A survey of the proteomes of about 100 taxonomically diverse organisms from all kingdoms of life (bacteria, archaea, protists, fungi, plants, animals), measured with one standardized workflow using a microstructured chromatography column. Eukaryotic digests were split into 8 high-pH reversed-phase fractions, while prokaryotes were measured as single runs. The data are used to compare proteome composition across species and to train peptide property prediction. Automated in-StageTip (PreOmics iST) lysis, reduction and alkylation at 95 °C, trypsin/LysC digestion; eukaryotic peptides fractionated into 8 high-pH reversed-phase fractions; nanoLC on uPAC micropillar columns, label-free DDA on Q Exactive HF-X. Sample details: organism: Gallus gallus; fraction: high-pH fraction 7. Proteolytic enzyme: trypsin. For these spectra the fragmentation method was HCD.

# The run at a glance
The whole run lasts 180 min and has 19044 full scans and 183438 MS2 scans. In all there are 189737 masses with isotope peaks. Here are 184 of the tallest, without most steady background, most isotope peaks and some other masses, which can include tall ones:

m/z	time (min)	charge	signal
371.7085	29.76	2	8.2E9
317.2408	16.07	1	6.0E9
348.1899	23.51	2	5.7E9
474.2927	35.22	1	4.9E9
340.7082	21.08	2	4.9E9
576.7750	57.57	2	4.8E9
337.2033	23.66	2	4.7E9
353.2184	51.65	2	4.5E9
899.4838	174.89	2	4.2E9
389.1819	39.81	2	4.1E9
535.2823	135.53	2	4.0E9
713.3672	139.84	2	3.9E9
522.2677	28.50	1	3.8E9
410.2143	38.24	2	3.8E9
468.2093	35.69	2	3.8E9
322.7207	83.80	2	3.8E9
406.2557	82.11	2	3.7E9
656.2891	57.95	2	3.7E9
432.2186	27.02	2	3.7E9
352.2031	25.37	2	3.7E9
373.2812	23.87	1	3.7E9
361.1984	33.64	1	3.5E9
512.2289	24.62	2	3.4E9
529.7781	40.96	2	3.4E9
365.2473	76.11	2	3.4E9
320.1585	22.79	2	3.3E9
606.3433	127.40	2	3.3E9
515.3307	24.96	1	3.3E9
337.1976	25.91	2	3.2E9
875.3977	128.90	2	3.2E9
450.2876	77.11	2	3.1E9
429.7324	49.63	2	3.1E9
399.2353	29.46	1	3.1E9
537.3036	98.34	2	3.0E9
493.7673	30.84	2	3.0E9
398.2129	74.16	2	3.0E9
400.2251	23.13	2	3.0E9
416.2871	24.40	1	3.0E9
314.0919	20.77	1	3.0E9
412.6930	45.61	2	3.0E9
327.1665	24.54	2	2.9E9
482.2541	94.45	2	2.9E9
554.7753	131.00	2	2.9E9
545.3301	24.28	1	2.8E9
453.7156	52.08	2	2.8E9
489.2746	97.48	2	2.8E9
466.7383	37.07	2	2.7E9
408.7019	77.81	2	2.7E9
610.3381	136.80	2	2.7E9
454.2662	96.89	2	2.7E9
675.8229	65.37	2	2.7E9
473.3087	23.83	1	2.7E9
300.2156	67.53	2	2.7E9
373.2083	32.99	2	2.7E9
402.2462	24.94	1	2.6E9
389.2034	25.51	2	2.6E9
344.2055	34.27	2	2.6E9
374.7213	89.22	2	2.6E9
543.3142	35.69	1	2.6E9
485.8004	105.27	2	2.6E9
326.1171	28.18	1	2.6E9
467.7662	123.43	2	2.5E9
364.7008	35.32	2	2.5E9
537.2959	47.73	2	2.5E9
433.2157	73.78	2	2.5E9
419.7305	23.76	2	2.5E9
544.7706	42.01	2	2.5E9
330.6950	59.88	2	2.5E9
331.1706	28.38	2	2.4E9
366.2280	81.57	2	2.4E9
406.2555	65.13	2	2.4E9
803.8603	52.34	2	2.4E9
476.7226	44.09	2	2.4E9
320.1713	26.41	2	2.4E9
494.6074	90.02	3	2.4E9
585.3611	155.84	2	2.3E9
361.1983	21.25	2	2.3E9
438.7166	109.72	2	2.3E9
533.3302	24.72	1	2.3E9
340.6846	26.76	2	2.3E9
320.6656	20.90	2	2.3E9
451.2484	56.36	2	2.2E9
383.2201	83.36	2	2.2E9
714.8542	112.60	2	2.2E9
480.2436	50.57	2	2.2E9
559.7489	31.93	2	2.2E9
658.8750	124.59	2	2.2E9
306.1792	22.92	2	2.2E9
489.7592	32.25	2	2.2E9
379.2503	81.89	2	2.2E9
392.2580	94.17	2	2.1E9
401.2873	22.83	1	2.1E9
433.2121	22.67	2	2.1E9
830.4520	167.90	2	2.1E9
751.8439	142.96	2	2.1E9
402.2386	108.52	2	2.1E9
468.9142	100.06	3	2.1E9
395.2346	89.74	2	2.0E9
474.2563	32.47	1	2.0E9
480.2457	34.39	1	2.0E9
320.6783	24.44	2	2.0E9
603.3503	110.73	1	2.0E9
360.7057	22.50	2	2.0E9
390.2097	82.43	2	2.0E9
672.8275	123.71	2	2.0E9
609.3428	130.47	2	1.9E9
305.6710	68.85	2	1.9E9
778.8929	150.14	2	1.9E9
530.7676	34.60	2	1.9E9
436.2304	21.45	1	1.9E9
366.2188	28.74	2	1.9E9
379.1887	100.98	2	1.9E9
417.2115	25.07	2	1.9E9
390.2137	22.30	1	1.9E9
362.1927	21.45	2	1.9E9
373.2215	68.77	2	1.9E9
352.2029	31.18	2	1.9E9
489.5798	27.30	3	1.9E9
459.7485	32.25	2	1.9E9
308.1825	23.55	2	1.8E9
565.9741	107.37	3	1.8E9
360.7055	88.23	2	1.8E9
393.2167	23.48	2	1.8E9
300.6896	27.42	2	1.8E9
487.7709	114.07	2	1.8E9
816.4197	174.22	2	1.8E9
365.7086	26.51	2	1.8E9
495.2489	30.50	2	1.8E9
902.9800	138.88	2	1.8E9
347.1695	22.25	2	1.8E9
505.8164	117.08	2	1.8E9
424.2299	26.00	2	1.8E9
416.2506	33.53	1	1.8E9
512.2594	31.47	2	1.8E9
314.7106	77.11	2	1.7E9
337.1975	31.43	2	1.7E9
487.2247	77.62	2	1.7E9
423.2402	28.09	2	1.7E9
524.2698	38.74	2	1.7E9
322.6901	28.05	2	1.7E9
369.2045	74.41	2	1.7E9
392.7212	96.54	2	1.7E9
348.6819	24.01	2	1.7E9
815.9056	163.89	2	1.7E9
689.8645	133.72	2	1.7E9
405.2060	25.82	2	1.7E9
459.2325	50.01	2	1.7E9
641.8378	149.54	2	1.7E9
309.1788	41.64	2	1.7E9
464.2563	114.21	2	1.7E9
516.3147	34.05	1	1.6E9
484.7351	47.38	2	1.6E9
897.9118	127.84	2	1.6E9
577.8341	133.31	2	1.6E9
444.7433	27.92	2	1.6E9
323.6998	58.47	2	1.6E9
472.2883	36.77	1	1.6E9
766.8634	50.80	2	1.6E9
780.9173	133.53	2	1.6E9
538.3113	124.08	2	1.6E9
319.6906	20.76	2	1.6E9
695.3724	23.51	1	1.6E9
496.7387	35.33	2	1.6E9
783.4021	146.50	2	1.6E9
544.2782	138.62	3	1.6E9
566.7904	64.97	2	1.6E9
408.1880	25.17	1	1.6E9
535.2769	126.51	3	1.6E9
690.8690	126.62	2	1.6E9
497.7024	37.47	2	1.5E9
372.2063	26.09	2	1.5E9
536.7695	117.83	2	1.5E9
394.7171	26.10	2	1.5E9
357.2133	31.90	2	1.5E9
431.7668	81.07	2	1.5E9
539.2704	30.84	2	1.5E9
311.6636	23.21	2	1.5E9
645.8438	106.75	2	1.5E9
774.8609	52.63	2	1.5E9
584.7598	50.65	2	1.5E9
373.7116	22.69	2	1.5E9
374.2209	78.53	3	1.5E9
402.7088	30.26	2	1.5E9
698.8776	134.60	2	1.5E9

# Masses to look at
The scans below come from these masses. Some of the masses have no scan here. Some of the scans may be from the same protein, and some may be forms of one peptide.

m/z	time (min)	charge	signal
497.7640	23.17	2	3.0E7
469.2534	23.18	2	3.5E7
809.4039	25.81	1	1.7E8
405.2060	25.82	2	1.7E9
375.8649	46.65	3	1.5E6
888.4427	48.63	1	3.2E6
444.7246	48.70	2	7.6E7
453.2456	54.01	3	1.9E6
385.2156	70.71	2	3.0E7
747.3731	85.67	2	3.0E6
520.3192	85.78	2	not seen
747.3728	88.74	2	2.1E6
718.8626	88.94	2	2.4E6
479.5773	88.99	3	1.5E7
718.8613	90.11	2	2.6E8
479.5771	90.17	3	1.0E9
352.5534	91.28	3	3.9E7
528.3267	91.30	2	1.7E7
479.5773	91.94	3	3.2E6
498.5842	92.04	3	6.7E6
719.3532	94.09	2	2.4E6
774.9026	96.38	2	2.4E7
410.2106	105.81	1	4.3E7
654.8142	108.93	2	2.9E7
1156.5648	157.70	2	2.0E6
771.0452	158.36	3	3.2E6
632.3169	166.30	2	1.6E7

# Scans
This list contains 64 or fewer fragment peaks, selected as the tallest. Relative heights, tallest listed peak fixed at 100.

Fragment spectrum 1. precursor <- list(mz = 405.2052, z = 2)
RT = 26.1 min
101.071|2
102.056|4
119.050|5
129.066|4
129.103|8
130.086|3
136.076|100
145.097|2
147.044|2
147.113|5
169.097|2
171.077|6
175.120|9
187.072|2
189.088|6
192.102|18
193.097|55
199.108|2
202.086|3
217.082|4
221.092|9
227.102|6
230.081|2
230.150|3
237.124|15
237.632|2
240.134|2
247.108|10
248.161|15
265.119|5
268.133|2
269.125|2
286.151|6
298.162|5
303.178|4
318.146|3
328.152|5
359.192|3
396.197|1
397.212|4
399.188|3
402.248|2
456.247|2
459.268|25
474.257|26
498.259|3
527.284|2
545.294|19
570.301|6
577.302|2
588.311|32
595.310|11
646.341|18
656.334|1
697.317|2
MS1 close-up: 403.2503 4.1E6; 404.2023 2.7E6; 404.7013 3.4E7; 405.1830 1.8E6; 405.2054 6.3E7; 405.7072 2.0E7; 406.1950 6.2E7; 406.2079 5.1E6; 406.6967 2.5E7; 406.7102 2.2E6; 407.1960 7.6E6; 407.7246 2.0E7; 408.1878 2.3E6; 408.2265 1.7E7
Peptide: YTAPETK
Certainty: 95%
Peak identities: 102.056 is imm E; 129.103 is y1-H2O+; 130.086 is y1-NH3+; 136.076 is imm Y; 147.113 is y1+; 169.097 is AP internal; 199.108 is PE-CO internal; 227.102 is PE internal; 230.150 is y2-H2O+; 237.124 is a2+; 237.632 is y4++; 247.108 is b2-H2O+; 248.161 is y2+; 265.119 is b2+; 318.146 is b3-H2O+; 328.152 is PET internal; 359.192 is y3-H2O+; 396.197 is precursor-H2O++; 399.188 is TAPE internal; 456.247 is y4-H2O+; 474.257 is y4+; 527.284 is y5-H2O+; 545.294 is y5+; 646.341 is y6+

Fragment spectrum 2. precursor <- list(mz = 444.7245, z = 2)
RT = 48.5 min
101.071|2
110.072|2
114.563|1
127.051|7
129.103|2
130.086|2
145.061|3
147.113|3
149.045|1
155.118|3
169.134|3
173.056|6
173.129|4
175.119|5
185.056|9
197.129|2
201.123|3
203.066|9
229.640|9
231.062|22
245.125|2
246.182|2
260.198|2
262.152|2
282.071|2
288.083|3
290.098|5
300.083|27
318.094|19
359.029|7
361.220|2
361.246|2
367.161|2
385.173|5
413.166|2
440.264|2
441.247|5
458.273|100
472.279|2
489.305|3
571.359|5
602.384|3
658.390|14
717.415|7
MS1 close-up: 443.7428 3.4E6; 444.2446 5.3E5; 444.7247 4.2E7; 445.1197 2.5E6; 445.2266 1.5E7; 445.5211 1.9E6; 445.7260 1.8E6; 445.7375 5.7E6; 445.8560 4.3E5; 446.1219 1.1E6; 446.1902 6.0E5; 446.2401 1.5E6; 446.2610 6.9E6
Peptide: DDSIPVSR
Certainty: 99%
Peak identities: 169.134 is PV-CO internal; 173.129 is SI-CO internal; 175.119 is y1+; 197.129 is PV internal; 201.123 is SI internal; 203.066 is a2+; 229.640 is y4++; 231.062 is b2+; 245.125 is y2-NH3+; 262.152 is y2+; 290.098 is a3+; 300.083 is b3-H2O+; 318.094 is b3+; 361.220 is y3+; 413.166 is b4-H2O+; 440.264 is y4-H2O+; 441.247 is y4-NH3+; 458.273 is y4+; 571.359 is y5+; 658.390 is y6+
Likely also present: GDDLQTIK/2 at m/z 445.23, with 147.113 is y1+; 173.056 is b2+; 260.198 is y2+; 288.083 is b3+; 361.246 is y3+; 489.305 is y4+; 717.415 is y6+

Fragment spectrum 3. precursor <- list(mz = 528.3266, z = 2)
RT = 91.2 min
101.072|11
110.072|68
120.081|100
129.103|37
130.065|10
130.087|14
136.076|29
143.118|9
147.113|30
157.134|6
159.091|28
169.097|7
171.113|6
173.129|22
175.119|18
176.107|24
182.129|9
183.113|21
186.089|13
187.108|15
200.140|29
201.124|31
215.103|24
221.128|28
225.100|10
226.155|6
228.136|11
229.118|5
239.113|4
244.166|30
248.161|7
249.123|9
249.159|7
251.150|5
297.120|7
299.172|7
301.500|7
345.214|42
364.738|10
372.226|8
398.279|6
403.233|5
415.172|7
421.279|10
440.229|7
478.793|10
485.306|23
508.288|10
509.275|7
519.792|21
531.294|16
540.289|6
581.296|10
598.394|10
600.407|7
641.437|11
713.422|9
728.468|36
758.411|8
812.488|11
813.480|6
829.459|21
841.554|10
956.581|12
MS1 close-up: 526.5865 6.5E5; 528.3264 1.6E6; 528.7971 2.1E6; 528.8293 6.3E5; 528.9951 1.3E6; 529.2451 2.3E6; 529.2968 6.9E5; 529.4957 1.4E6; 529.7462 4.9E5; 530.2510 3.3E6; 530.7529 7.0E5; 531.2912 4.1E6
Peptide: VDISGVKIPK
Certainty: 99%
Peak identities: 129.103 is y1-H2O+; 130.087 is y1-NH3+; 147.113 is y1+; 187.108 is a2+; 215.103 is b2+; 226.155 is y2-H2O+; 244.166 is y2+; 364.738 is y7++; 372.226 is SGVK internal; 398.279 is GVKI internal; 421.279 is y8++; 478.793 is y9++; 641.437 is y6+; 728.468 is y7+; 812.488 is b8+; 841.554 is y8+; 956.581 is y9+

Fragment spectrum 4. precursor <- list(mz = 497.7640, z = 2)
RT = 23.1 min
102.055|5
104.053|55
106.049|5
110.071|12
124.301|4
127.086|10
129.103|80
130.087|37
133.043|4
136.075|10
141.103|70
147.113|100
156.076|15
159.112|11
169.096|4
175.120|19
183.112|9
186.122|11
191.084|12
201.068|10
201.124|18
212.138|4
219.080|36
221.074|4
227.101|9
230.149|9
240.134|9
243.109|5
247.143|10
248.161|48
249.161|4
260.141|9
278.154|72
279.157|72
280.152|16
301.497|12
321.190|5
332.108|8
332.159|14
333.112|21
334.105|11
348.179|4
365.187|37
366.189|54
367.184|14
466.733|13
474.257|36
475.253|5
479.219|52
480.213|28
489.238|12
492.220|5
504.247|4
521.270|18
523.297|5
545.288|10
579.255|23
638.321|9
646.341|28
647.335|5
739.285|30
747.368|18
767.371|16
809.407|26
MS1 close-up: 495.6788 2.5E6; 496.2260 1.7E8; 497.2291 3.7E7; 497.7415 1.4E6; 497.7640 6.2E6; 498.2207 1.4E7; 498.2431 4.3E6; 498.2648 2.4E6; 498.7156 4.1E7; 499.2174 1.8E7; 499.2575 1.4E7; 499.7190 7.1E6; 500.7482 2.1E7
Relative to scan 1, this peptide measures about 185.12 Da heavier. Recurring here: that scan's y1+, y2+, y4+, y5+ and y6+.
Peptide: K[+57.0215]YTAPETK
Certainty: 80%
Next best: [+57.0215]-KYTAPETK (10%)
Localization is not certain.
Peak identities, assuming the first: 102.055 is imm E; 129.103 is y1-H2O+; 130.087 is y1-NH3+; 136.075 is imm Y; 147.113 is y1+; 230.149 is y2-H2O+; 248.161 is y2+; 321.190 is a2+; 332.159 is b2-NH3+; 365.187 is b6-H2O++; 474.257 is y4+; 504.247 is b4-NH3+; 521.270 is b4+; 545.288 is y5+; 646.341 is y6+; 747.368 is b6+; 809.407 is y7+

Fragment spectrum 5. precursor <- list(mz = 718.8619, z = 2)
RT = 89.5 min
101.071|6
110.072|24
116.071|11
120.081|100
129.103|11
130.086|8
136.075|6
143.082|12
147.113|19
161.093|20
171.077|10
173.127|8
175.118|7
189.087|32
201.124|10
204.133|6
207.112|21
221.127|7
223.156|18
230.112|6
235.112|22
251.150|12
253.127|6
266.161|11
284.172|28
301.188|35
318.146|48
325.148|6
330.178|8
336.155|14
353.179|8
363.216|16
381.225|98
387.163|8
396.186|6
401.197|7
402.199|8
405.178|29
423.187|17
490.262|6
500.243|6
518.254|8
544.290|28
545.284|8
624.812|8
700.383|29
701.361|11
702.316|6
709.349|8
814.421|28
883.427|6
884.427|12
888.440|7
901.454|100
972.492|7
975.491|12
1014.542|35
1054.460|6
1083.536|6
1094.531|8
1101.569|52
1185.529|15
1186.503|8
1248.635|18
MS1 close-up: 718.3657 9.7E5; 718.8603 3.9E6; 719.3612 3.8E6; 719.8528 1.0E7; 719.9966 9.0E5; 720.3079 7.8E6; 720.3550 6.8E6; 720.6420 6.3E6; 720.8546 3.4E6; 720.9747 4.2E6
Peptide: STFSLSNGVYPHK
Certainty: 99%
Peak identities: 110.072 is imm H; 120.081 is imm F; 129.103 is y1-H2O+; 130.086 is y1-NH3+; 136.075 is imm Y; 147.113 is y1+; 161.093 is a2+; 171.077 is b2-H2O+; 173.127 is SL-CO internal; 189.087 is b2+; 201.124 is SL internal; 266.161 is y2-H2O+; 284.172 is y2+; 318.146 is b3-H2O+; 336.155 is b3+; 363.216 is y3-H2O+; 381.225 is y3+; 402.199 is SLSN internal; 405.178 is b4-H2O+; 423.187 is b4+; 544.290 is y4+; 700.383 is y6+; 814.421 is y7+; 884.427 is y8-NH3+; 901.454 is y8+; 1014.542 is y9+; 1101.569 is y10+; 1248.635 is y11+

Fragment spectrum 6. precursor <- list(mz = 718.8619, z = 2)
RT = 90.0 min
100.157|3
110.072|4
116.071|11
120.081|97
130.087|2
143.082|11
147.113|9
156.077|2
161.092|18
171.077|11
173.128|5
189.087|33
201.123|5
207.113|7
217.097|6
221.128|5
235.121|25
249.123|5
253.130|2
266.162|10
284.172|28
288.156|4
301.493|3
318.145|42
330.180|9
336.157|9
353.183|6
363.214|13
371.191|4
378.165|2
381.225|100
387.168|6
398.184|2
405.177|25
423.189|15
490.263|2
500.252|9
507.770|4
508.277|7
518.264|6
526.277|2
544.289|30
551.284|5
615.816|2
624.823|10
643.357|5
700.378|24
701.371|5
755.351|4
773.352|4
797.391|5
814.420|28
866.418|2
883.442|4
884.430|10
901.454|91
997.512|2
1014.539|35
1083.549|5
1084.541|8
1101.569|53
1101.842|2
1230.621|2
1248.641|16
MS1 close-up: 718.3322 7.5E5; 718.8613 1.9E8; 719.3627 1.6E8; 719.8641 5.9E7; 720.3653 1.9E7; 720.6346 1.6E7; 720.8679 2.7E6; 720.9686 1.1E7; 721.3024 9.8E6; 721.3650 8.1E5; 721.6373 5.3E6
Same precursor as scan 5. The peaks in common include scan 5's y3+, y4+, y6+, y7+, y8+, y9+, y10+ and y11+.
Peptide: STFSLSNGVYPHK
Certainty: 99%
Peak identities: 110.072 is imm H; 120.081 is imm F; 130.087 is y1-NH3+; 147.113 is y1+; 161.092 is a2+; 171.077 is b2-H2O+; 173.128 is SL-CO internal; 189.087 is b2+; 201.123 is SL internal; 221.128 is TF-CO internal; 235.121 is PH internal; 249.123 is TF internal; 266.162 is y2-H2O+; 284.172 is y2+; 288.156 is SLS internal; 318.145 is b3-H2O+; 336.157 is b3+; 363.214 is y3-H2O+; 381.225 is y3+; 398.184 is YPH internal; 405.177 is b4-H2O+; 423.189 is b4+; 507.770 is y9++; 518.264 is b5-H2O+; 526.277 is y4-H2O+; 544.289 is y4+; 551.284 is y10++; 615.816 is y11-H2O++; 624.823 is y11++; 643.357 is y5+; 700.378 is y6+; 797.391 is y7-NH3+; 814.420 is y7+; 883.442 is y8-H2O+; 884.430 is y8-NH3+; 901.454 is y8+; 997.512 is y9-NH3+; 1014.539 is y9+; 1083.549 is y10-H2O+; 1084.541 is y10-NH3+; 1101.569 is y10+; 1230.621 is y11-H2O+; 1248.641 is y11+

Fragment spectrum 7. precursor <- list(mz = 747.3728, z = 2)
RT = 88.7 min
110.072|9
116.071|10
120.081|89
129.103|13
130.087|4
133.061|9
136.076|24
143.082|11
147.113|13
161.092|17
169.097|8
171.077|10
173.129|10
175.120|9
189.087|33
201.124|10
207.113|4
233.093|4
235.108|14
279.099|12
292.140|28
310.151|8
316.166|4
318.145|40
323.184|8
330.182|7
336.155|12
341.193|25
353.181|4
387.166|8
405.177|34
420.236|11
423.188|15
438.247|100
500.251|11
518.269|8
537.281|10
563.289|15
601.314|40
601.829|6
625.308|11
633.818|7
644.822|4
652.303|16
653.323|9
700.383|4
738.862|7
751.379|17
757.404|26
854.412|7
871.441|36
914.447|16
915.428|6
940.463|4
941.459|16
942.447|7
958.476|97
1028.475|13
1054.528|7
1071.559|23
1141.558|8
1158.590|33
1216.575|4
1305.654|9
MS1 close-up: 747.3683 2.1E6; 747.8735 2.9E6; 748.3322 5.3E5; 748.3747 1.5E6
Relative to scan 5, this peptide measures about 57.02 Da heavier. Shared peaks include that scan's b2+, b3+, b4+ and y1+. Shifted by that mass: that scan's y2+ to 341.193, y3+ to 438.247, y4+ to 601.314, y6+ to 757.404, y7+ to 871.441.
Peptide: STFSLSNGVYPH[+57.0215]K
Certainty: 90%
Peak identities: 110.072 is imm H; 120.081 is imm F; 129.103 is y1-H2O+; 130.087 is y1-NH3+; 136.076 is imm Y; 147.113 is y1+; 161.092 is a2+; 171.077 is b2-H2O+; 173.129 is SL-CO internal; 189.087 is b2+; 201.124 is SL internal; 207.113 is FS-CO internal; 235.108 is FS internal; 292.140 is PH[+57.0215] internal; 318.145 is b3-H2O+; 323.184 is y2-H2O+; 336.155 is b3+; 341.193 is y2+; 405.177 is b4-H2O+; 420.236 is y3-H2O+; 423.188 is b4+; 438.247 is y3+; 601.314 is y4+; 644.822 is y11-NH3++; 700.383 is y5+; 738.862 is precursor-NH3++; 757.404 is y6+; 854.412 is y7-NH3+; 871.441 is y7+; 940.463 is y8-H2O+; 941.459 is y8-NH3+; 958.476 is y8+; 1054.528 is y9-NH3+; 1071.559 is y9+; 1141.558 is y10-NH3+; 1158.590 is y10+; 1305.654 is y11+

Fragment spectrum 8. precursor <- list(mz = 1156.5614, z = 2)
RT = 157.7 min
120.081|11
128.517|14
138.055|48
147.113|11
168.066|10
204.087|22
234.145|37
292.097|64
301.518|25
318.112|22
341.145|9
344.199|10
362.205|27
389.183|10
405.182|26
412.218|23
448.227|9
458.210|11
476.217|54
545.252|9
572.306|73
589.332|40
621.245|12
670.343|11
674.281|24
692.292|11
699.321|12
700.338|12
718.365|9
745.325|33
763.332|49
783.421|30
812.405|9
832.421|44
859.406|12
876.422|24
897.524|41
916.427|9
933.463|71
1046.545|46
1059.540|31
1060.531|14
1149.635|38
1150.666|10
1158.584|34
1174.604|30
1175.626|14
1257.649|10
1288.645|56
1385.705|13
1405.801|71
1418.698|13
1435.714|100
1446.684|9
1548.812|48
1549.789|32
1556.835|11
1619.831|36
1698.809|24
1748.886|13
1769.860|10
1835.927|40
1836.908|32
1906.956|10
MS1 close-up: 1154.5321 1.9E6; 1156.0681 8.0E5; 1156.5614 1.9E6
Peptide: SGM[+15.9949]LASEAIFNQLTNENLQSK isolated at M+1
Certainty: 99%
Peak identities: 120.081 is imm F; 147.113 is y1+; 234.145 is y2+; 292.097 is b3+; 344.199 is y3-H2O+; 362.205 is y3+; 389.183 is GM[+15.9949]LA internal; 405.182 is b4+; 412.218 is b5-CH4SO+; 448.227 is a5+; 458.210 is b5-H2O+; 476.217 is b5+; 572.306 is y5-NH3+; 589.332 is y5+; 674.281 is b7-H2O+; 692.292 is b7+; 718.365 is y6+; 745.325 is b8-H2O+; 763.332 is b8+; 832.421 is y7+; 876.422 is b9+; 916.427 is y8-NH3+; 933.463 is y8+; 1046.545 is y9+; 1174.604 is y10+; 1288.645 is y11+; 1418.698 is y12-NH3+; 1435.714 is y12+; 1548.812 is y13+; 1619.831 is y14+; 1748.886 is y15+; 1835.927 is y16+; 1906.956 is y17+

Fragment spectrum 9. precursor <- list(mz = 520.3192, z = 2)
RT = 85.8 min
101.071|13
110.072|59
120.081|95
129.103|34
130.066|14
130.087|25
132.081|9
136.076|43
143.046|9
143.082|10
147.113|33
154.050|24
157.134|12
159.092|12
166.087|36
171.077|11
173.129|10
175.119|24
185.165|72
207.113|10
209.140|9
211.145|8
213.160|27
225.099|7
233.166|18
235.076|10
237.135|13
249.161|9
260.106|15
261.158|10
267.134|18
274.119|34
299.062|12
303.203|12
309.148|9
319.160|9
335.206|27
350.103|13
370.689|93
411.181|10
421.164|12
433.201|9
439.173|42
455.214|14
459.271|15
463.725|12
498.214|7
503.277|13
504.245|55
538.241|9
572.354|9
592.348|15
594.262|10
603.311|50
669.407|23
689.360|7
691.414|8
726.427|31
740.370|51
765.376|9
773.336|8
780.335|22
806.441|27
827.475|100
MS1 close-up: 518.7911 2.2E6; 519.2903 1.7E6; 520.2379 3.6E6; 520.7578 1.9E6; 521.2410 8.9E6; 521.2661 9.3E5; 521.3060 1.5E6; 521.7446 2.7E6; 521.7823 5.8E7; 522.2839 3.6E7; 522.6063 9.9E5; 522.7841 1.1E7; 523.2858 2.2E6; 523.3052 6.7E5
Peptide: LVTGPLAVNR
Certainty: 99%
Peak identities: 175.119 is y1+; 185.165 is a2+; 213.160 is b2+; 335.206 is y6++; 459.271 is y4+; 572.354 is y5+; 669.407 is y6+; 726.427 is y7+; 827.475 is y8+

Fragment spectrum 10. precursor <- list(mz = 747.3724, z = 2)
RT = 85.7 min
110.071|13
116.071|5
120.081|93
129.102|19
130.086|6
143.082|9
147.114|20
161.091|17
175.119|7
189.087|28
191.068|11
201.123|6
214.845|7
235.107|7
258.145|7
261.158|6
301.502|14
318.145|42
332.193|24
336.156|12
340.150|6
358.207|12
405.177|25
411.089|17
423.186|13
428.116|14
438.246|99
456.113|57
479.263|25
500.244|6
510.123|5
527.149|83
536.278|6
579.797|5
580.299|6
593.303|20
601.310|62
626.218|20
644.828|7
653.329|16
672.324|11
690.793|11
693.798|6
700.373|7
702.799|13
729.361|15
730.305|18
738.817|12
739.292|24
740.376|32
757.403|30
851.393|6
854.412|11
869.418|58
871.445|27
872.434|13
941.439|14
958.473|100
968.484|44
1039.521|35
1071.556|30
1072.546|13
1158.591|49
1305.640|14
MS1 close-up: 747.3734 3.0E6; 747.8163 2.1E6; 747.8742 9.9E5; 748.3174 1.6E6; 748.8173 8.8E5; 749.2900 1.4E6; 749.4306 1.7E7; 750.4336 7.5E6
Same precursor as scan 7, but 3 min earlier. Shared peaks include that scan's y4+, y5+, y6+, y7+, y8+, y9+, y10+ and y11+.
Peptide: STFSLSNGVYPH[+57.0215]K
Certainty: 75%
Peak identities: 110.071 is imm H; 120.081 is imm F; 129.102 is y1-H2O+; 130.086 is y1-NH3+; 147.114 is y1+; 161.091 is a2+; 189.087 is b2+; 201.123 is SL internal; 235.107 is FS internal; 318.145 is b3-H2O+; 336.156 is b3+; 405.177 is b4-H2O+; 423.186 is b4+; 438.246 is y3+; 536.278 is b5+; 579.797 is y10++; 580.299 is y10++ isotope; 601.310 is y4+; 644.828 is y11-NH3++; 653.329 is y11++; 700.373 is y5+; 740.376 is y6-NH3+; 757.403 is y6+; 854.412 is y7-NH3+; 871.445 is y7+; 941.439 is y8-NH3+; 958.473 is y8+; 1071.556 is y9+; 1158.591 is y10+; 1305.640 is y11+

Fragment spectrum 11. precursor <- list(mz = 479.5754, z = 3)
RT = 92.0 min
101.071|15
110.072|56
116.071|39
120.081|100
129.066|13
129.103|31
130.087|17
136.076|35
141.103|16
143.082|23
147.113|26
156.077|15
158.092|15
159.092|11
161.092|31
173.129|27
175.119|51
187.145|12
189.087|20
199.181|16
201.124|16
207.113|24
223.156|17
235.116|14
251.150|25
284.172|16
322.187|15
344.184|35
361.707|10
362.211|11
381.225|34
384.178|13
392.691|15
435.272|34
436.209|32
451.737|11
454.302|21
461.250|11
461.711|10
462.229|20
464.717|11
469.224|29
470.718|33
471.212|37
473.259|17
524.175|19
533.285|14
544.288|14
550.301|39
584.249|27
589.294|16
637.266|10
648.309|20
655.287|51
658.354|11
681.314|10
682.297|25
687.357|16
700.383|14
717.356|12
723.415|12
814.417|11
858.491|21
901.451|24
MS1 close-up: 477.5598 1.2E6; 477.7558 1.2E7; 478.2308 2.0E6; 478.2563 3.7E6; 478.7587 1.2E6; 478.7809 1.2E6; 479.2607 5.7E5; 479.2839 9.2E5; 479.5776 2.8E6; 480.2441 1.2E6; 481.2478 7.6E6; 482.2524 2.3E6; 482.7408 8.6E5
The same neutral mass as scan 5, in a different charge state, but 2 min later. The peaks in common include scan 5's b2+, y1+, y2+, y3+, y4+, y6+, y7+ and y8+.
Peptide: STFSLSNGVYPHK
Certainty: 99%
Peak identities: 110.072 is imm H; 120.081 is imm F; 129.103 is y1-H2O+; 130.087 is y1-NH3+; 136.076 is imm Y; 147.113 is y1+; 161.092 is a2+; 189.087 is b2+; 284.172 is y2+; 322.187 is y5++; 381.225 is y3+; 544.288 is y4+; 700.383 is y6+; 814.417 is y7+; 901.451 is y8+

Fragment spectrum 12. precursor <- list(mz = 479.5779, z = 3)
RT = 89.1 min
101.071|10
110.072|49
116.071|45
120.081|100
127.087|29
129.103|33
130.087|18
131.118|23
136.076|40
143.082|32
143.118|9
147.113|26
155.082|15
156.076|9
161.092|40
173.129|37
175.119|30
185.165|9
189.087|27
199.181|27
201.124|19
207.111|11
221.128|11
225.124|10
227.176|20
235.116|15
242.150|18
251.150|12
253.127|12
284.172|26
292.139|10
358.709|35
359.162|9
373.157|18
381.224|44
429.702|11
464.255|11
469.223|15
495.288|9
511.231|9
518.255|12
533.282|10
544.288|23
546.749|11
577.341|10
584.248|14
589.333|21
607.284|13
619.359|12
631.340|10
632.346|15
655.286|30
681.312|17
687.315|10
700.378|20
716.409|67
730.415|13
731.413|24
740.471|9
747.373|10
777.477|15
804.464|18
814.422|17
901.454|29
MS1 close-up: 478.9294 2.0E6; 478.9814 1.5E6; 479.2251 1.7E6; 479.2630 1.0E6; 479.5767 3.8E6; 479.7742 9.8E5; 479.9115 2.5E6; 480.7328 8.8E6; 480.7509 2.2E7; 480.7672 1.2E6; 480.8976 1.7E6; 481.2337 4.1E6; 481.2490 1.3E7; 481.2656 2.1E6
The same neutral mass as scan 5, in a different charge state and at about the same time. Recurring here: scan 5's b2+, y1+, y2+, y3+, y4+, y6+, y7+ and y8+.
Peptide: STFSLSNGVYPHK
Certainty: 99%
Peak identities: 110.072 is imm H; 120.081 is imm F; 129.103 is y1-H2O+; 130.087 is y1-NH3+; 136.076 is imm Y; 147.113 is y1+; 161.092 is a2+; 189.087 is b2+; 284.172 is y2+; 381.224 is y3+; 544.288 is y4+; 700.378 is y6+; 814.422 is y7+; 901.454 is y8+

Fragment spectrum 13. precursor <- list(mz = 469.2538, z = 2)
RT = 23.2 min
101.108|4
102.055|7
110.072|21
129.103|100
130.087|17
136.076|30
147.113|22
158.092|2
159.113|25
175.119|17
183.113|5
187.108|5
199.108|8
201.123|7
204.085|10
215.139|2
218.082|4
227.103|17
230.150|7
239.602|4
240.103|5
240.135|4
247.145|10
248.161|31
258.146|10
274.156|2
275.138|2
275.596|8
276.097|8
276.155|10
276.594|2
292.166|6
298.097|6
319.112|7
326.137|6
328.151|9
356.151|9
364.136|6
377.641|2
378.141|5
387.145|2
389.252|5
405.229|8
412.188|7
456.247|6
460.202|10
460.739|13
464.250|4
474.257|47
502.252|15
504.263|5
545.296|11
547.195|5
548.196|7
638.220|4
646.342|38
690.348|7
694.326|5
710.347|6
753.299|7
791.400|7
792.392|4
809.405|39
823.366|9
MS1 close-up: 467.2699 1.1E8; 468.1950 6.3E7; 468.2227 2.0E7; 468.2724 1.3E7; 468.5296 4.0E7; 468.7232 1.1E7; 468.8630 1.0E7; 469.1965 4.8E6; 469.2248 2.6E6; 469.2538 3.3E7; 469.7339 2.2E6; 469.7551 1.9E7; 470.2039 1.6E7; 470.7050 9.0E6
Compared with scan 1, the neutral mass is about 128.10 Da heavier. The peaks in common include scan 1's y1+, y2+, y4+, y5+ and y6+.
Peptide: KYTAPETK
Certainty: 99%
Peak identities: 101.108 is a1+; 102.055 is imm E; 129.103 is y1-H2O+; 130.087 is y1-NH3+; 136.076 is imm Y; 147.113 is y1+; 199.108 is PE-CO internal; 227.103 is PE internal; 230.150 is y2-H2O+; 248.161 is y2+; 274.156 is b2-H2O+; 275.138 is b2-NH3+; 292.166 is b2+; 328.151 is PET internal; 456.247 is y4-H2O+; 460.739 is precursor-NH3++; 464.250 is b4+; 474.257 is y4+; 545.296 is y5+; 646.342 is y6+; 690.348 is b6+; 791.400 is b7+; 809.405 is y7+

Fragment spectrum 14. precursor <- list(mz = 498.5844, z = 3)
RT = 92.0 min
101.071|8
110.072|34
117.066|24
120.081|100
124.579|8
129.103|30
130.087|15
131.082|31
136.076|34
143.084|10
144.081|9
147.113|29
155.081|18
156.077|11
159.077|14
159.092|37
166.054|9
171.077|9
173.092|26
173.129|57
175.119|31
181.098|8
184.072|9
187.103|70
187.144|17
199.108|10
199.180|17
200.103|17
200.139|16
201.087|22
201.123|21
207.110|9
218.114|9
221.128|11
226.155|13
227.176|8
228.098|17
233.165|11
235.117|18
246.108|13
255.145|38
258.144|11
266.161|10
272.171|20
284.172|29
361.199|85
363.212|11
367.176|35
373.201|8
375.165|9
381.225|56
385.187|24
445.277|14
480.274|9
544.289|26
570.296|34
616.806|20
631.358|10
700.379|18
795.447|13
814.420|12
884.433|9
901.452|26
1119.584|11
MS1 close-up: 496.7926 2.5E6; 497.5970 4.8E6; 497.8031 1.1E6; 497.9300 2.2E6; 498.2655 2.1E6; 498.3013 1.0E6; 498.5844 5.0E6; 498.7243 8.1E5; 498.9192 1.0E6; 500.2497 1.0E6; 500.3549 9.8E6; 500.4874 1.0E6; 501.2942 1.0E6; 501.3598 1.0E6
Against scan 12, the neutral mass is about 57.02 Da heavier. Recurring here: that scan's y1+, y2+, y3+, y4+, y6+, y7+ and y8+. Shifted by that mass: scan 12's b2+ to 246.108.
Peptide: [+57.0215]-STFSLSNGVYPHK
Certainty: 70%
Peak identities: 110.072 is imm H; 117.066 is a1+; 120.081 is imm F; 129.103 is y1-H2O+; 130.087 is y1-NH3+; 136.076 is imm Y; 147.113 is y1+; 218.114 is a2+; 228.098 is b2-H2O+; 246.108 is b2+; 266.161 is y2-H2O+; 284.172 is y2+; 363.212 is y3-H2O+; 375.165 is b3-H2O+; 381.225 is y3+; 544.289 is y4+; 700.379 is y6+; 814.420 is y7+; 884.433 is y8-NH3+; 901.452 is y8+

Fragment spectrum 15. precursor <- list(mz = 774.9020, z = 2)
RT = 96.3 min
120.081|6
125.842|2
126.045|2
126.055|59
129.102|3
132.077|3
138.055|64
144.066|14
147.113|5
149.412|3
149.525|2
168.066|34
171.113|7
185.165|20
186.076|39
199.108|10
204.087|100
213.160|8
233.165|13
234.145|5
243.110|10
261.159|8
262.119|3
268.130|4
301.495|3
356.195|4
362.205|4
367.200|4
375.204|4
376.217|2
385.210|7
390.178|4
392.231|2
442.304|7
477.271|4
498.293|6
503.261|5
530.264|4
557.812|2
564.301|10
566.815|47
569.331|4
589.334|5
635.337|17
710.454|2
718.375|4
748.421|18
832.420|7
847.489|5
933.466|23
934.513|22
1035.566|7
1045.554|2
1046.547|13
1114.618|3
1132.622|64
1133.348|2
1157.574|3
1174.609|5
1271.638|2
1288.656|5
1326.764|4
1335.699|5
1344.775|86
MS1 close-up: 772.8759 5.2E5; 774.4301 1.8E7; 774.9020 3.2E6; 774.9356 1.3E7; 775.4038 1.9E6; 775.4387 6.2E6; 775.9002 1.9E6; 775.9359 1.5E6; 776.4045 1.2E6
Peptide: IFNQLTNENLQSK
Certainty: 90%
Peak identities: 120.081 is imm F; 129.102 is y1-H2O+; 147.113 is y1+; 233.165 is a2+; 234.145 is y2+; 261.159 is b2+; 362.205 is y3+; 375.204 is b3+; 503.261 is b4+; 589.334 is y5+; 718.375 is y6+; 832.420 is y7+; 933.466 is y8+; 1046.547 is y9+; 1157.574 is y10-NH3+; 1174.609 is y10+; 1271.638 is y11-NH3+; 1288.656 is y11+

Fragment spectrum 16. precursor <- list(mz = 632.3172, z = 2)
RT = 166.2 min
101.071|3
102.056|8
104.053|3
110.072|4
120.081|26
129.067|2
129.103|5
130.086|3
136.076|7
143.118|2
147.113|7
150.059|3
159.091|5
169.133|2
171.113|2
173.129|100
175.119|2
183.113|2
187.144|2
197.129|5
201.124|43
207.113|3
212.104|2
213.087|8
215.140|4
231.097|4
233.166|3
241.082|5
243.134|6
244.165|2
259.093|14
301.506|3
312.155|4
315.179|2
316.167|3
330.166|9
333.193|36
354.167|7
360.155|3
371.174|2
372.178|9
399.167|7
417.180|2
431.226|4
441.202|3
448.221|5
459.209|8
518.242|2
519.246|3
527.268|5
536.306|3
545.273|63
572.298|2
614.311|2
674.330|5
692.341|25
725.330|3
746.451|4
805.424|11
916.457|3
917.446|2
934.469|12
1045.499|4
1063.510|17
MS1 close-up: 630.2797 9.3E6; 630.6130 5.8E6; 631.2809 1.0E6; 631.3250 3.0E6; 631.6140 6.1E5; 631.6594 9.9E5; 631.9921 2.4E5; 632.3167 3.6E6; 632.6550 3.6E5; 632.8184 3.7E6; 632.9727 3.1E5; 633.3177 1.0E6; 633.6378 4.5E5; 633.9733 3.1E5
Peptide: SLEELFPDWK
Certainty: 99%
Peak identities: 102.056 is imm E; 120.081 is imm F; 129.103 is y1-H2O+; 130.086 is y1-NH3+; 147.113 is y1+; 159.091 is imm W; 173.129 is a2+; 183.113 is b2-H2O+; 201.124 is b2+; 213.087 is PD internal; 215.140 is LE-CO internal; 231.097 is EE-CO internal; 241.082 is EE-H2O internal; 243.134 is LE internal; 259.093 is EE internal; 312.155 is b3-H2O+; 316.167 is y2-NH3+; 330.166 is b3+; 333.193 is y2+; 354.167 is LEE-H2O internal; 360.155 is FPD internal; 372.178 is LEE internal; 399.167 is PDW internal; 441.202 is b4-H2O+; 448.221 is y3+; 459.209 is b4+; 519.246 is EELF internal; 527.268 is y4-H2O+; 545.273 is y4+; 572.298 is b5+; 674.330 is y5-H2O+; 692.341 is y5+; 805.424 is y6+; 916.457 is y7-H2O+; 917.446 is y7-NH3+; 934.469 is y7+; 1045.499 is y8-H2O+; 1063.510 is y8+

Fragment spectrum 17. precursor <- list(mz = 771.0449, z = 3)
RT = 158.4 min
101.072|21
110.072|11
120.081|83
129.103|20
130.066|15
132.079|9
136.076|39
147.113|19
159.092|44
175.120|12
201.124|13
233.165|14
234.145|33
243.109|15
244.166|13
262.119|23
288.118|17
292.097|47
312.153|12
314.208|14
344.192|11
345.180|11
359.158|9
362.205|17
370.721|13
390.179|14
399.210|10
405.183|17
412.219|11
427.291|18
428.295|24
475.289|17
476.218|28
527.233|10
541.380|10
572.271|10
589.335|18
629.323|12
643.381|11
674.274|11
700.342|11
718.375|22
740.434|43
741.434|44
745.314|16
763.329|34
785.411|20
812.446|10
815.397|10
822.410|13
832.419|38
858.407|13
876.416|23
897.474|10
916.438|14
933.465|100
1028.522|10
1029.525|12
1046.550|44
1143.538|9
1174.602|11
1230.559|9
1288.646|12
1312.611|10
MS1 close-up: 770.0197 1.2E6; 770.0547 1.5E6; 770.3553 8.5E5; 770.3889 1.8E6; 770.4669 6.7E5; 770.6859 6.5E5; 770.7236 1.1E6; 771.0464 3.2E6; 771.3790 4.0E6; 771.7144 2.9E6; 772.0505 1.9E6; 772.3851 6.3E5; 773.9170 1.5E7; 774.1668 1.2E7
Relative to scan 15, this peptide measures about 762.32 Da heavier. Recurring here: that scan's y3+, y5+, y6+, y7+, y8+, y9+, y10+ and y11+.
Peptide: SGM[+15.9949]LASEAIFNQLTNENLQSK
Certainty: 99%
Peak identities: 101.072 is imm Q; 120.081 is imm F; 129.103 is y1-H2O+; 147.113 is y1+; 234.145 is y2+; 243.109 is NQ internal; 262.119 is FN internal; 288.118 is ASE internal; 292.097 is b3+; 344.192 is y3-H2O+; 345.180 is y3-NH3+; 359.158 is ASEA internal; 362.205 is y3+; 390.179 is FNQ internal; 405.183 is b4+; 412.219 is b5-CH4SO+; 475.289 is y4+; 476.218 is b5+; 589.335 is y5+; 718.375 is y6+; 745.314 is b8-H2O+; 763.329 is b8+; 815.397 is y7-NH3+; 832.419 is y7+; 858.407 is b9-H2O+; 876.416 is b9+; 916.438 is y8-NH3+; 933.465 is y8+; 1029.525 is y9-NH3+; 1046.550 is y9+; 1174.602 is y10+; 1288.646 is y11+

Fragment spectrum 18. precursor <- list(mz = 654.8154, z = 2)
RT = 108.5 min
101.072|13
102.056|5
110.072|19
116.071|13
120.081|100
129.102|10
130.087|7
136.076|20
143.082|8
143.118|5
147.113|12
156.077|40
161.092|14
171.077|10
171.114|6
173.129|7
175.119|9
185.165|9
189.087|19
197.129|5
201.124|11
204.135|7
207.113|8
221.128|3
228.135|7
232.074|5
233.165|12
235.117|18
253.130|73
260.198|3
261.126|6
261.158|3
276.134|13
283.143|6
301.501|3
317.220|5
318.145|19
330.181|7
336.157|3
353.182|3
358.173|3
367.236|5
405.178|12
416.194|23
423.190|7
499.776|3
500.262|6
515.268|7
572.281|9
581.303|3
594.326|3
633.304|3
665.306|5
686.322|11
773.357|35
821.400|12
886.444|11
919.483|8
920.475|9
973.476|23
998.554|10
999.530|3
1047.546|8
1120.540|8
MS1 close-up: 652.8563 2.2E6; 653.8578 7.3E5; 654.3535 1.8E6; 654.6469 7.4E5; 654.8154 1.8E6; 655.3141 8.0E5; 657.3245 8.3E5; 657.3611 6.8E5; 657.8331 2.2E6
Against scan 11, this peptide measures about 128.09 Da lighter. Shared peaks include scan 11's b2+. Moved by the same mass: scan 11's y3+ to 253.130 (y2+ here), y4+ to 416.194 (y3+ here), y6+ to 572.281 (y5+ here), y7+ to 686.322 (y6+ here), y8+ to 773.357 (y7+ here).
Peptide: STFSLSNGVYPH
Certainty: 99%
Peak identities: 110.072 is imm H; 120.081 is imm F; 136.076 is imm Y; 156.077 is y1+; 161.092 is a2+; 171.077 is b2-H2O+; 173.129 is SL-CO internal; 189.087 is b2+; 201.124 is SL internal; 235.117 is y2-H2O+; 253.130 is y2+; 261.126 is YP internal; 318.145 is b3-H2O+; 336.157 is b3+; 358.173 is SNGV internal; 405.178 is b4-H2O+; 416.194 is y3+; 423.190 is b4+; 515.268 is y4+; 572.281 is y5+; 686.322 is y6+; 773.357 is y7+; 886.444 is y8+; 973.476 is y9+; 1120.540 is y10+

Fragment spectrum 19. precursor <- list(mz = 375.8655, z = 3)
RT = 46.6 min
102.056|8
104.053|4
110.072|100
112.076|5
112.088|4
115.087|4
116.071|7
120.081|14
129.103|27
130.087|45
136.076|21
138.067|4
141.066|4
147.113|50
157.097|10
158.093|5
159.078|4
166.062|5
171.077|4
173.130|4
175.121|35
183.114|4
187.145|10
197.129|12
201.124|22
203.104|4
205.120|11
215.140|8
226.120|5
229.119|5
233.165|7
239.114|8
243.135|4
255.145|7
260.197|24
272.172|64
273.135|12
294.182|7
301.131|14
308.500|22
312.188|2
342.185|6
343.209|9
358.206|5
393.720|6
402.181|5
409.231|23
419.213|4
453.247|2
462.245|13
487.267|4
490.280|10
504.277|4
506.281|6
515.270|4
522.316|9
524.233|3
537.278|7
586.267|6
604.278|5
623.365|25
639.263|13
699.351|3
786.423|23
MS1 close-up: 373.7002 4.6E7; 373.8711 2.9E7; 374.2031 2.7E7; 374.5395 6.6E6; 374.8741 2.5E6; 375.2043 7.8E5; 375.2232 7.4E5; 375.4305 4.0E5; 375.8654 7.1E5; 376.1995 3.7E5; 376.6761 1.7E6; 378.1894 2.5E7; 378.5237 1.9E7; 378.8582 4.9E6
Peptide: TTHYTIHPR
Certainty: 99%
Peak identities: 110.072 is imm H; 112.088 is imm R-NH3; 136.076 is imm Y; 158.093 is y1-NH3+; 175.121 is y1+; 187.145 is TI-CO internal; 197.129 is TI-H2O internal; 203.104 is b2+; 205.120 is y3++; 215.140 is TI internal; 239.114 is TH internal; 255.145 is y2-NH3+; 272.172 is y2+; 273.135 is HY-CO internal; 301.131 is HY internal; 308.500 is y7+++; 312.188 is y5++; 342.185 is y8+++; 393.720 is y6++; 402.181 is THY internal; 409.231 is y3+; 453.247 is y7-H2O++; 462.245 is y7++; 522.316 is y4+; 586.267 is b5-H2O+; 604.278 is b5+; 623.365 is y5+; 699.351 is b6-H2O+; 786.423 is y6+

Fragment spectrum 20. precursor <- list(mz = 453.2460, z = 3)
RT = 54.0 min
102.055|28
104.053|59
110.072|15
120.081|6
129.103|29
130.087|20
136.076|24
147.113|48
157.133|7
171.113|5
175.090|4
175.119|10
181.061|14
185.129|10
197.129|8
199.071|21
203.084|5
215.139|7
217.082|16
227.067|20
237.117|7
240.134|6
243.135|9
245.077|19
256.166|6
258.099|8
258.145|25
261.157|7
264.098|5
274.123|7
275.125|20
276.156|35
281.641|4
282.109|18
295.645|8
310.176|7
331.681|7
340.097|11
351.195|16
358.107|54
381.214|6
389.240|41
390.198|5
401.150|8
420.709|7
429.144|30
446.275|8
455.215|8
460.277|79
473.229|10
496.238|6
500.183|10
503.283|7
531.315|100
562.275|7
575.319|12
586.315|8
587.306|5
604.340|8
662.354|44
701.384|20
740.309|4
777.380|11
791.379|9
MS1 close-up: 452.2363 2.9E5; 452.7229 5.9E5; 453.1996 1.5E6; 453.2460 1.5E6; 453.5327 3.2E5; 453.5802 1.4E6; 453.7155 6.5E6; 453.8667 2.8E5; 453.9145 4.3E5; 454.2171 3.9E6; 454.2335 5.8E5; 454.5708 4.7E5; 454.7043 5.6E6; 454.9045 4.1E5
Peptide: HHPTIAPTLEGGK
Certainty: 99%
Peak identities: 102.055 is imm E; 110.072 is imm H; 129.103 is y1-H2O+; 130.087 is y1-NH3+; 147.113 is y1+; 237.117 is b4++; 261.157 is y3+; 275.125 is b2+; 351.195 is y7++; 390.198 is y4+; 455.215 is b4-H2O+; 473.229 is b4+; 503.283 is y5+; 586.315 is b5+; 587.306 is y6-NH3+; 701.384 is y7+

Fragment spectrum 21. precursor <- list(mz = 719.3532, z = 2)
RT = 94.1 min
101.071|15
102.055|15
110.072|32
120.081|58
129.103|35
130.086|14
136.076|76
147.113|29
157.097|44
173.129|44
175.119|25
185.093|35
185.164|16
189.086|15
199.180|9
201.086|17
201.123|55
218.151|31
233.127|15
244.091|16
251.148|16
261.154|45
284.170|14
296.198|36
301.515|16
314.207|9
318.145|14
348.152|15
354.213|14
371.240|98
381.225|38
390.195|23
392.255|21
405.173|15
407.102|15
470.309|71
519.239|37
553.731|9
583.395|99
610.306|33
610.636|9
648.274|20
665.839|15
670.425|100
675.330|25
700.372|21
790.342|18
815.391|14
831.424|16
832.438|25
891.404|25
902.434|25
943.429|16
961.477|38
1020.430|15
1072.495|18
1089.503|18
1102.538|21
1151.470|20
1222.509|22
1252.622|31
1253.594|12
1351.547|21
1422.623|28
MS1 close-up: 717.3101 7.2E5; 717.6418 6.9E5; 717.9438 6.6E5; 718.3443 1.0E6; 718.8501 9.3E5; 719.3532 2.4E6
Compared with scan 12, the neutral mass is about 0.98 Da heavier. Recurring here: that scan's b2+, y1+, y2+, y3+ and y6+. Shifted by that mass: that scan's y7+ to 815.391, y8+ to 902.434.
Peptide: STFSLSN[+0.9840]GVYPHK
Certainty: 99%
Peak identities: 110.072 is imm H; 120.081 is imm F; 129.103 is y1-H2O+; 130.086 is y1-NH3+; 136.076 is imm Y; 147.113 is y1+; 189.086 is b2+; 284.170 is y2+; 318.145 is b3-H2O+; 381.225 is y3+; 405.173 is b4-H2O+; 700.372 is y6+; 815.391 is y7+; 902.434 is y8+; 1102.538 is y10+

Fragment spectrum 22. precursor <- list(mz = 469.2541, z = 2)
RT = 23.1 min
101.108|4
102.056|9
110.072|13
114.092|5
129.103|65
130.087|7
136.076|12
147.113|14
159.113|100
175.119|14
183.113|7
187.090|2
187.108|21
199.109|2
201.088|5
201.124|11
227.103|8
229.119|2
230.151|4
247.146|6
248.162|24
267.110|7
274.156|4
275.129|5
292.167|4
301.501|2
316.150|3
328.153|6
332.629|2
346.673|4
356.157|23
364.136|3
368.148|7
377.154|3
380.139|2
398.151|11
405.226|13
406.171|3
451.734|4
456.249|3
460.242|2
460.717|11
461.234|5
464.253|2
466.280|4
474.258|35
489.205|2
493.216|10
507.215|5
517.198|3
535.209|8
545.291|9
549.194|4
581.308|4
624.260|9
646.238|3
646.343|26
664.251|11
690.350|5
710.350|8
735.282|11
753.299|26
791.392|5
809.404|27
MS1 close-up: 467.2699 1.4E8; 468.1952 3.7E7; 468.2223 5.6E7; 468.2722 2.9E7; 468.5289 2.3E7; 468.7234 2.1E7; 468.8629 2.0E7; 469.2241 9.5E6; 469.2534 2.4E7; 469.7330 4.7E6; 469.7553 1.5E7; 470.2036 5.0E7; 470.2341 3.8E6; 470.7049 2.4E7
The same precursor as scan 13 and at about the same time. The peaks in common include that scan's b6+, b7+, y1+, y2+, y4+, y5+, y6+ and y7+.
Peptide: KYTAPETK
Certainty: 99%
Peak identities: 101.108 is a1+; 102.056 is imm E; 129.103 is y1-H2O+; 130.087 is y1-NH3+; 136.076 is imm Y; 147.113 is y1+; 229.119 is y4-NH3++; 230.151 is y2-H2O+; 248.162 is y2+; 274.156 is b2-H2O+; 292.167 is b2+; 328.153 is PET internal; 456.249 is y4-H2O+; 464.253 is b4+; 474.258 is y4+; 545.291 is y5+; 646.343 is y6+; 690.350 is b6+; 791.392 is b7+; 809.404 is y7+

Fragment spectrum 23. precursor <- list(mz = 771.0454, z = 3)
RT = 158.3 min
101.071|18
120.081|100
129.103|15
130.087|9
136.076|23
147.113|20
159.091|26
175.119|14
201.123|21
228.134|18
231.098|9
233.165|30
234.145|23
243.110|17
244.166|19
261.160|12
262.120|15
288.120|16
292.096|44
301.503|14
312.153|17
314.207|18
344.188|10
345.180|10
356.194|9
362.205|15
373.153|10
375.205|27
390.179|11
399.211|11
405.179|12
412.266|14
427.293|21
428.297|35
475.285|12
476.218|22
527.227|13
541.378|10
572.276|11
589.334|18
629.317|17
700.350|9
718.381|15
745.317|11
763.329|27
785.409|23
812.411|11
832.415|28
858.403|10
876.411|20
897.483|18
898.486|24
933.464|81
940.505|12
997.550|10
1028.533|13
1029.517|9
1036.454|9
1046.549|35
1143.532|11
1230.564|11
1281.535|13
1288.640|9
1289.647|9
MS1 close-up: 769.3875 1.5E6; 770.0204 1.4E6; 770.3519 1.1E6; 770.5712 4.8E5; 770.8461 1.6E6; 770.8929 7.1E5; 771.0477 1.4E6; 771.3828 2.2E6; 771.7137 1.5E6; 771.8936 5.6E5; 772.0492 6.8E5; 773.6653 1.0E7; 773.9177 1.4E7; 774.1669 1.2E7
Same precursor as scan 17 and at about the same time. The peaks in common include scan 17's y3+, y4+, y5+, y6+, y7+, y8+, y9+ and y11+.
Peptide: SGM[+15.9949]LASEAIFNQLTNENLQSK
Certainty: 99%
Peak identities: 101.071 is imm Q; 120.081 is imm F; 129.103 is y1-H2O+; 130.087 is y1-NH3+; 147.113 is y1+; 228.134 is NL internal; 233.165 is IF-CO internal; 234.145 is y2+; 243.110 is NQ internal; 261.160 is IF internal; 262.120 is FN internal; 288.120 is ASE internal; 292.096 is b3+; 344.188 is y3-H2O+; 345.180 is y3-NH3+; 356.194 is NQL internal; 362.205 is y3+; 375.205 is IFN internal; 390.179 is FNQ internal; 405.179 is b4+; 475.285 is y4+; 476.218 is b5+; 589.334 is y5+; 700.350 is y6-H2O+; 718.381 is y6+; 745.317 is b8-H2O+; 763.329 is b8+; 812.411 is b9-CH4SO+; 832.415 is y7+; 858.403 is b9-H2O+; 876.411 is b9+; 933.464 is y8+; 1028.533 is y9-H2O+; 1029.517 is y9-NH3+; 1046.549 is y9+; 1288.640 is y11+; 1289.647 is y11+ isotope

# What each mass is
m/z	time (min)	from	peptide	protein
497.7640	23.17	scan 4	K[+57.0215]YTAPETK (site uncertain)	60S ribosomal protein L6 (Q8UWG7)
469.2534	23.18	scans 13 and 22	KYTAPETK	60S ribosomal protein L6 (Q8UWG7)
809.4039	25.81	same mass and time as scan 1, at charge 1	YTAPETK	60S ribosomal protein L6 (Q8UWG7)
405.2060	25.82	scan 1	YTAPETK	60S ribosomal protein L6 (Q8UWG7)
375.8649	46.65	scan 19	TTHYTIHPR	ETFDH
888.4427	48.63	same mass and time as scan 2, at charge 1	DDSIPVSR	ETFDH
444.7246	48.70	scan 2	DDSIPVSR	ETFDH
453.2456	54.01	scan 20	HHPTIAPTLEGGK	ETFDH
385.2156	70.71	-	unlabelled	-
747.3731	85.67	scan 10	STFSLSNGVYPH[+57.0215]K (uncertain)	60S ribosomal protein L6 (Q8UWG7), if the peptide is right
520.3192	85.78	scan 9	LVTGPLAVNR	60S ribosomal protein L6 (Q8UWG7)
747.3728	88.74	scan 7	STFSLSNGVYPH[+57.0215]K	60S ribosomal protein L6 (Q8UWG7)
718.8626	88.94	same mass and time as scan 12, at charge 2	STFSLSNGVYPHK	60S ribosomal protein L6 (Q8UWG7)
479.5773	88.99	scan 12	STFSLSNGVYPHK	60S ribosomal protein L6 (Q8UWG7)
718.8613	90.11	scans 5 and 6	STFSLSNGVYPHK	60S ribosomal protein L6 (Q8UWG7)
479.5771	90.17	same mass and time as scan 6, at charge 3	STFSLSNGVYPHK	60S ribosomal protein L6 (Q8UWG7)
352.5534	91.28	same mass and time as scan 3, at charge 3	VDISGVKIPK	60S ribosomal protein L6 (Q8UWG7)
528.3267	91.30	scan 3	VDISGVKIPK	60S ribosomal protein L6 (Q8UWG7)
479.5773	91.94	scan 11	STFSLSNGVYPHK	60S ribosomal protein L6 (Q8UWG7)
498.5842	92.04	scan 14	[+57.0215]-STFSLSNGVYPHK (uncertain)	60S ribosomal protein L6 (Q8UWG7), if the peptide is right
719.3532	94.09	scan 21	STFSLSN[+0.9840]GVYPHK	60S ribosomal protein L6 (Q8UWG7)
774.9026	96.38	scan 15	IFNQLTNENLQSK	ETFDH
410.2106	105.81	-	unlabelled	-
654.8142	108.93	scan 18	STFSLSNGVYPH	60S ribosomal protein L6 (Q8UWG7)
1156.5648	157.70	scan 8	SGM[+15.9949]LASEAIFNQLTNENLQSK isolated at M+1	ETFDH
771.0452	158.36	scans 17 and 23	SGM[+15.9949]LASEAIFNQLTNENLQSK	ETFDH
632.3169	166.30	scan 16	SLEELFPDWK	ETFDH

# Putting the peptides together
- Scans 1, 3, 4, 5, 6, 7, 9, 11, 12, 13, 18, 21 and 22: 6 peptides of 60S ribosomal protein L6 (Q8UWG7). These scans cover residues 82-89, 184-193, 211-220 and 283-295 of its 298 residues. Scans 10 and 14 may belong here too.
- Scans 2, 8, 15, 16, 17, 19, 20 and 23: 6 peptides of Electron transfer flavoprotein-ubiquinone oxidoreductase (ETFDH, A0A8V0Y3I7). These scans cover residues 88-96, 168-177, 390-402, 451-471 and 586-593 of its 662 residues.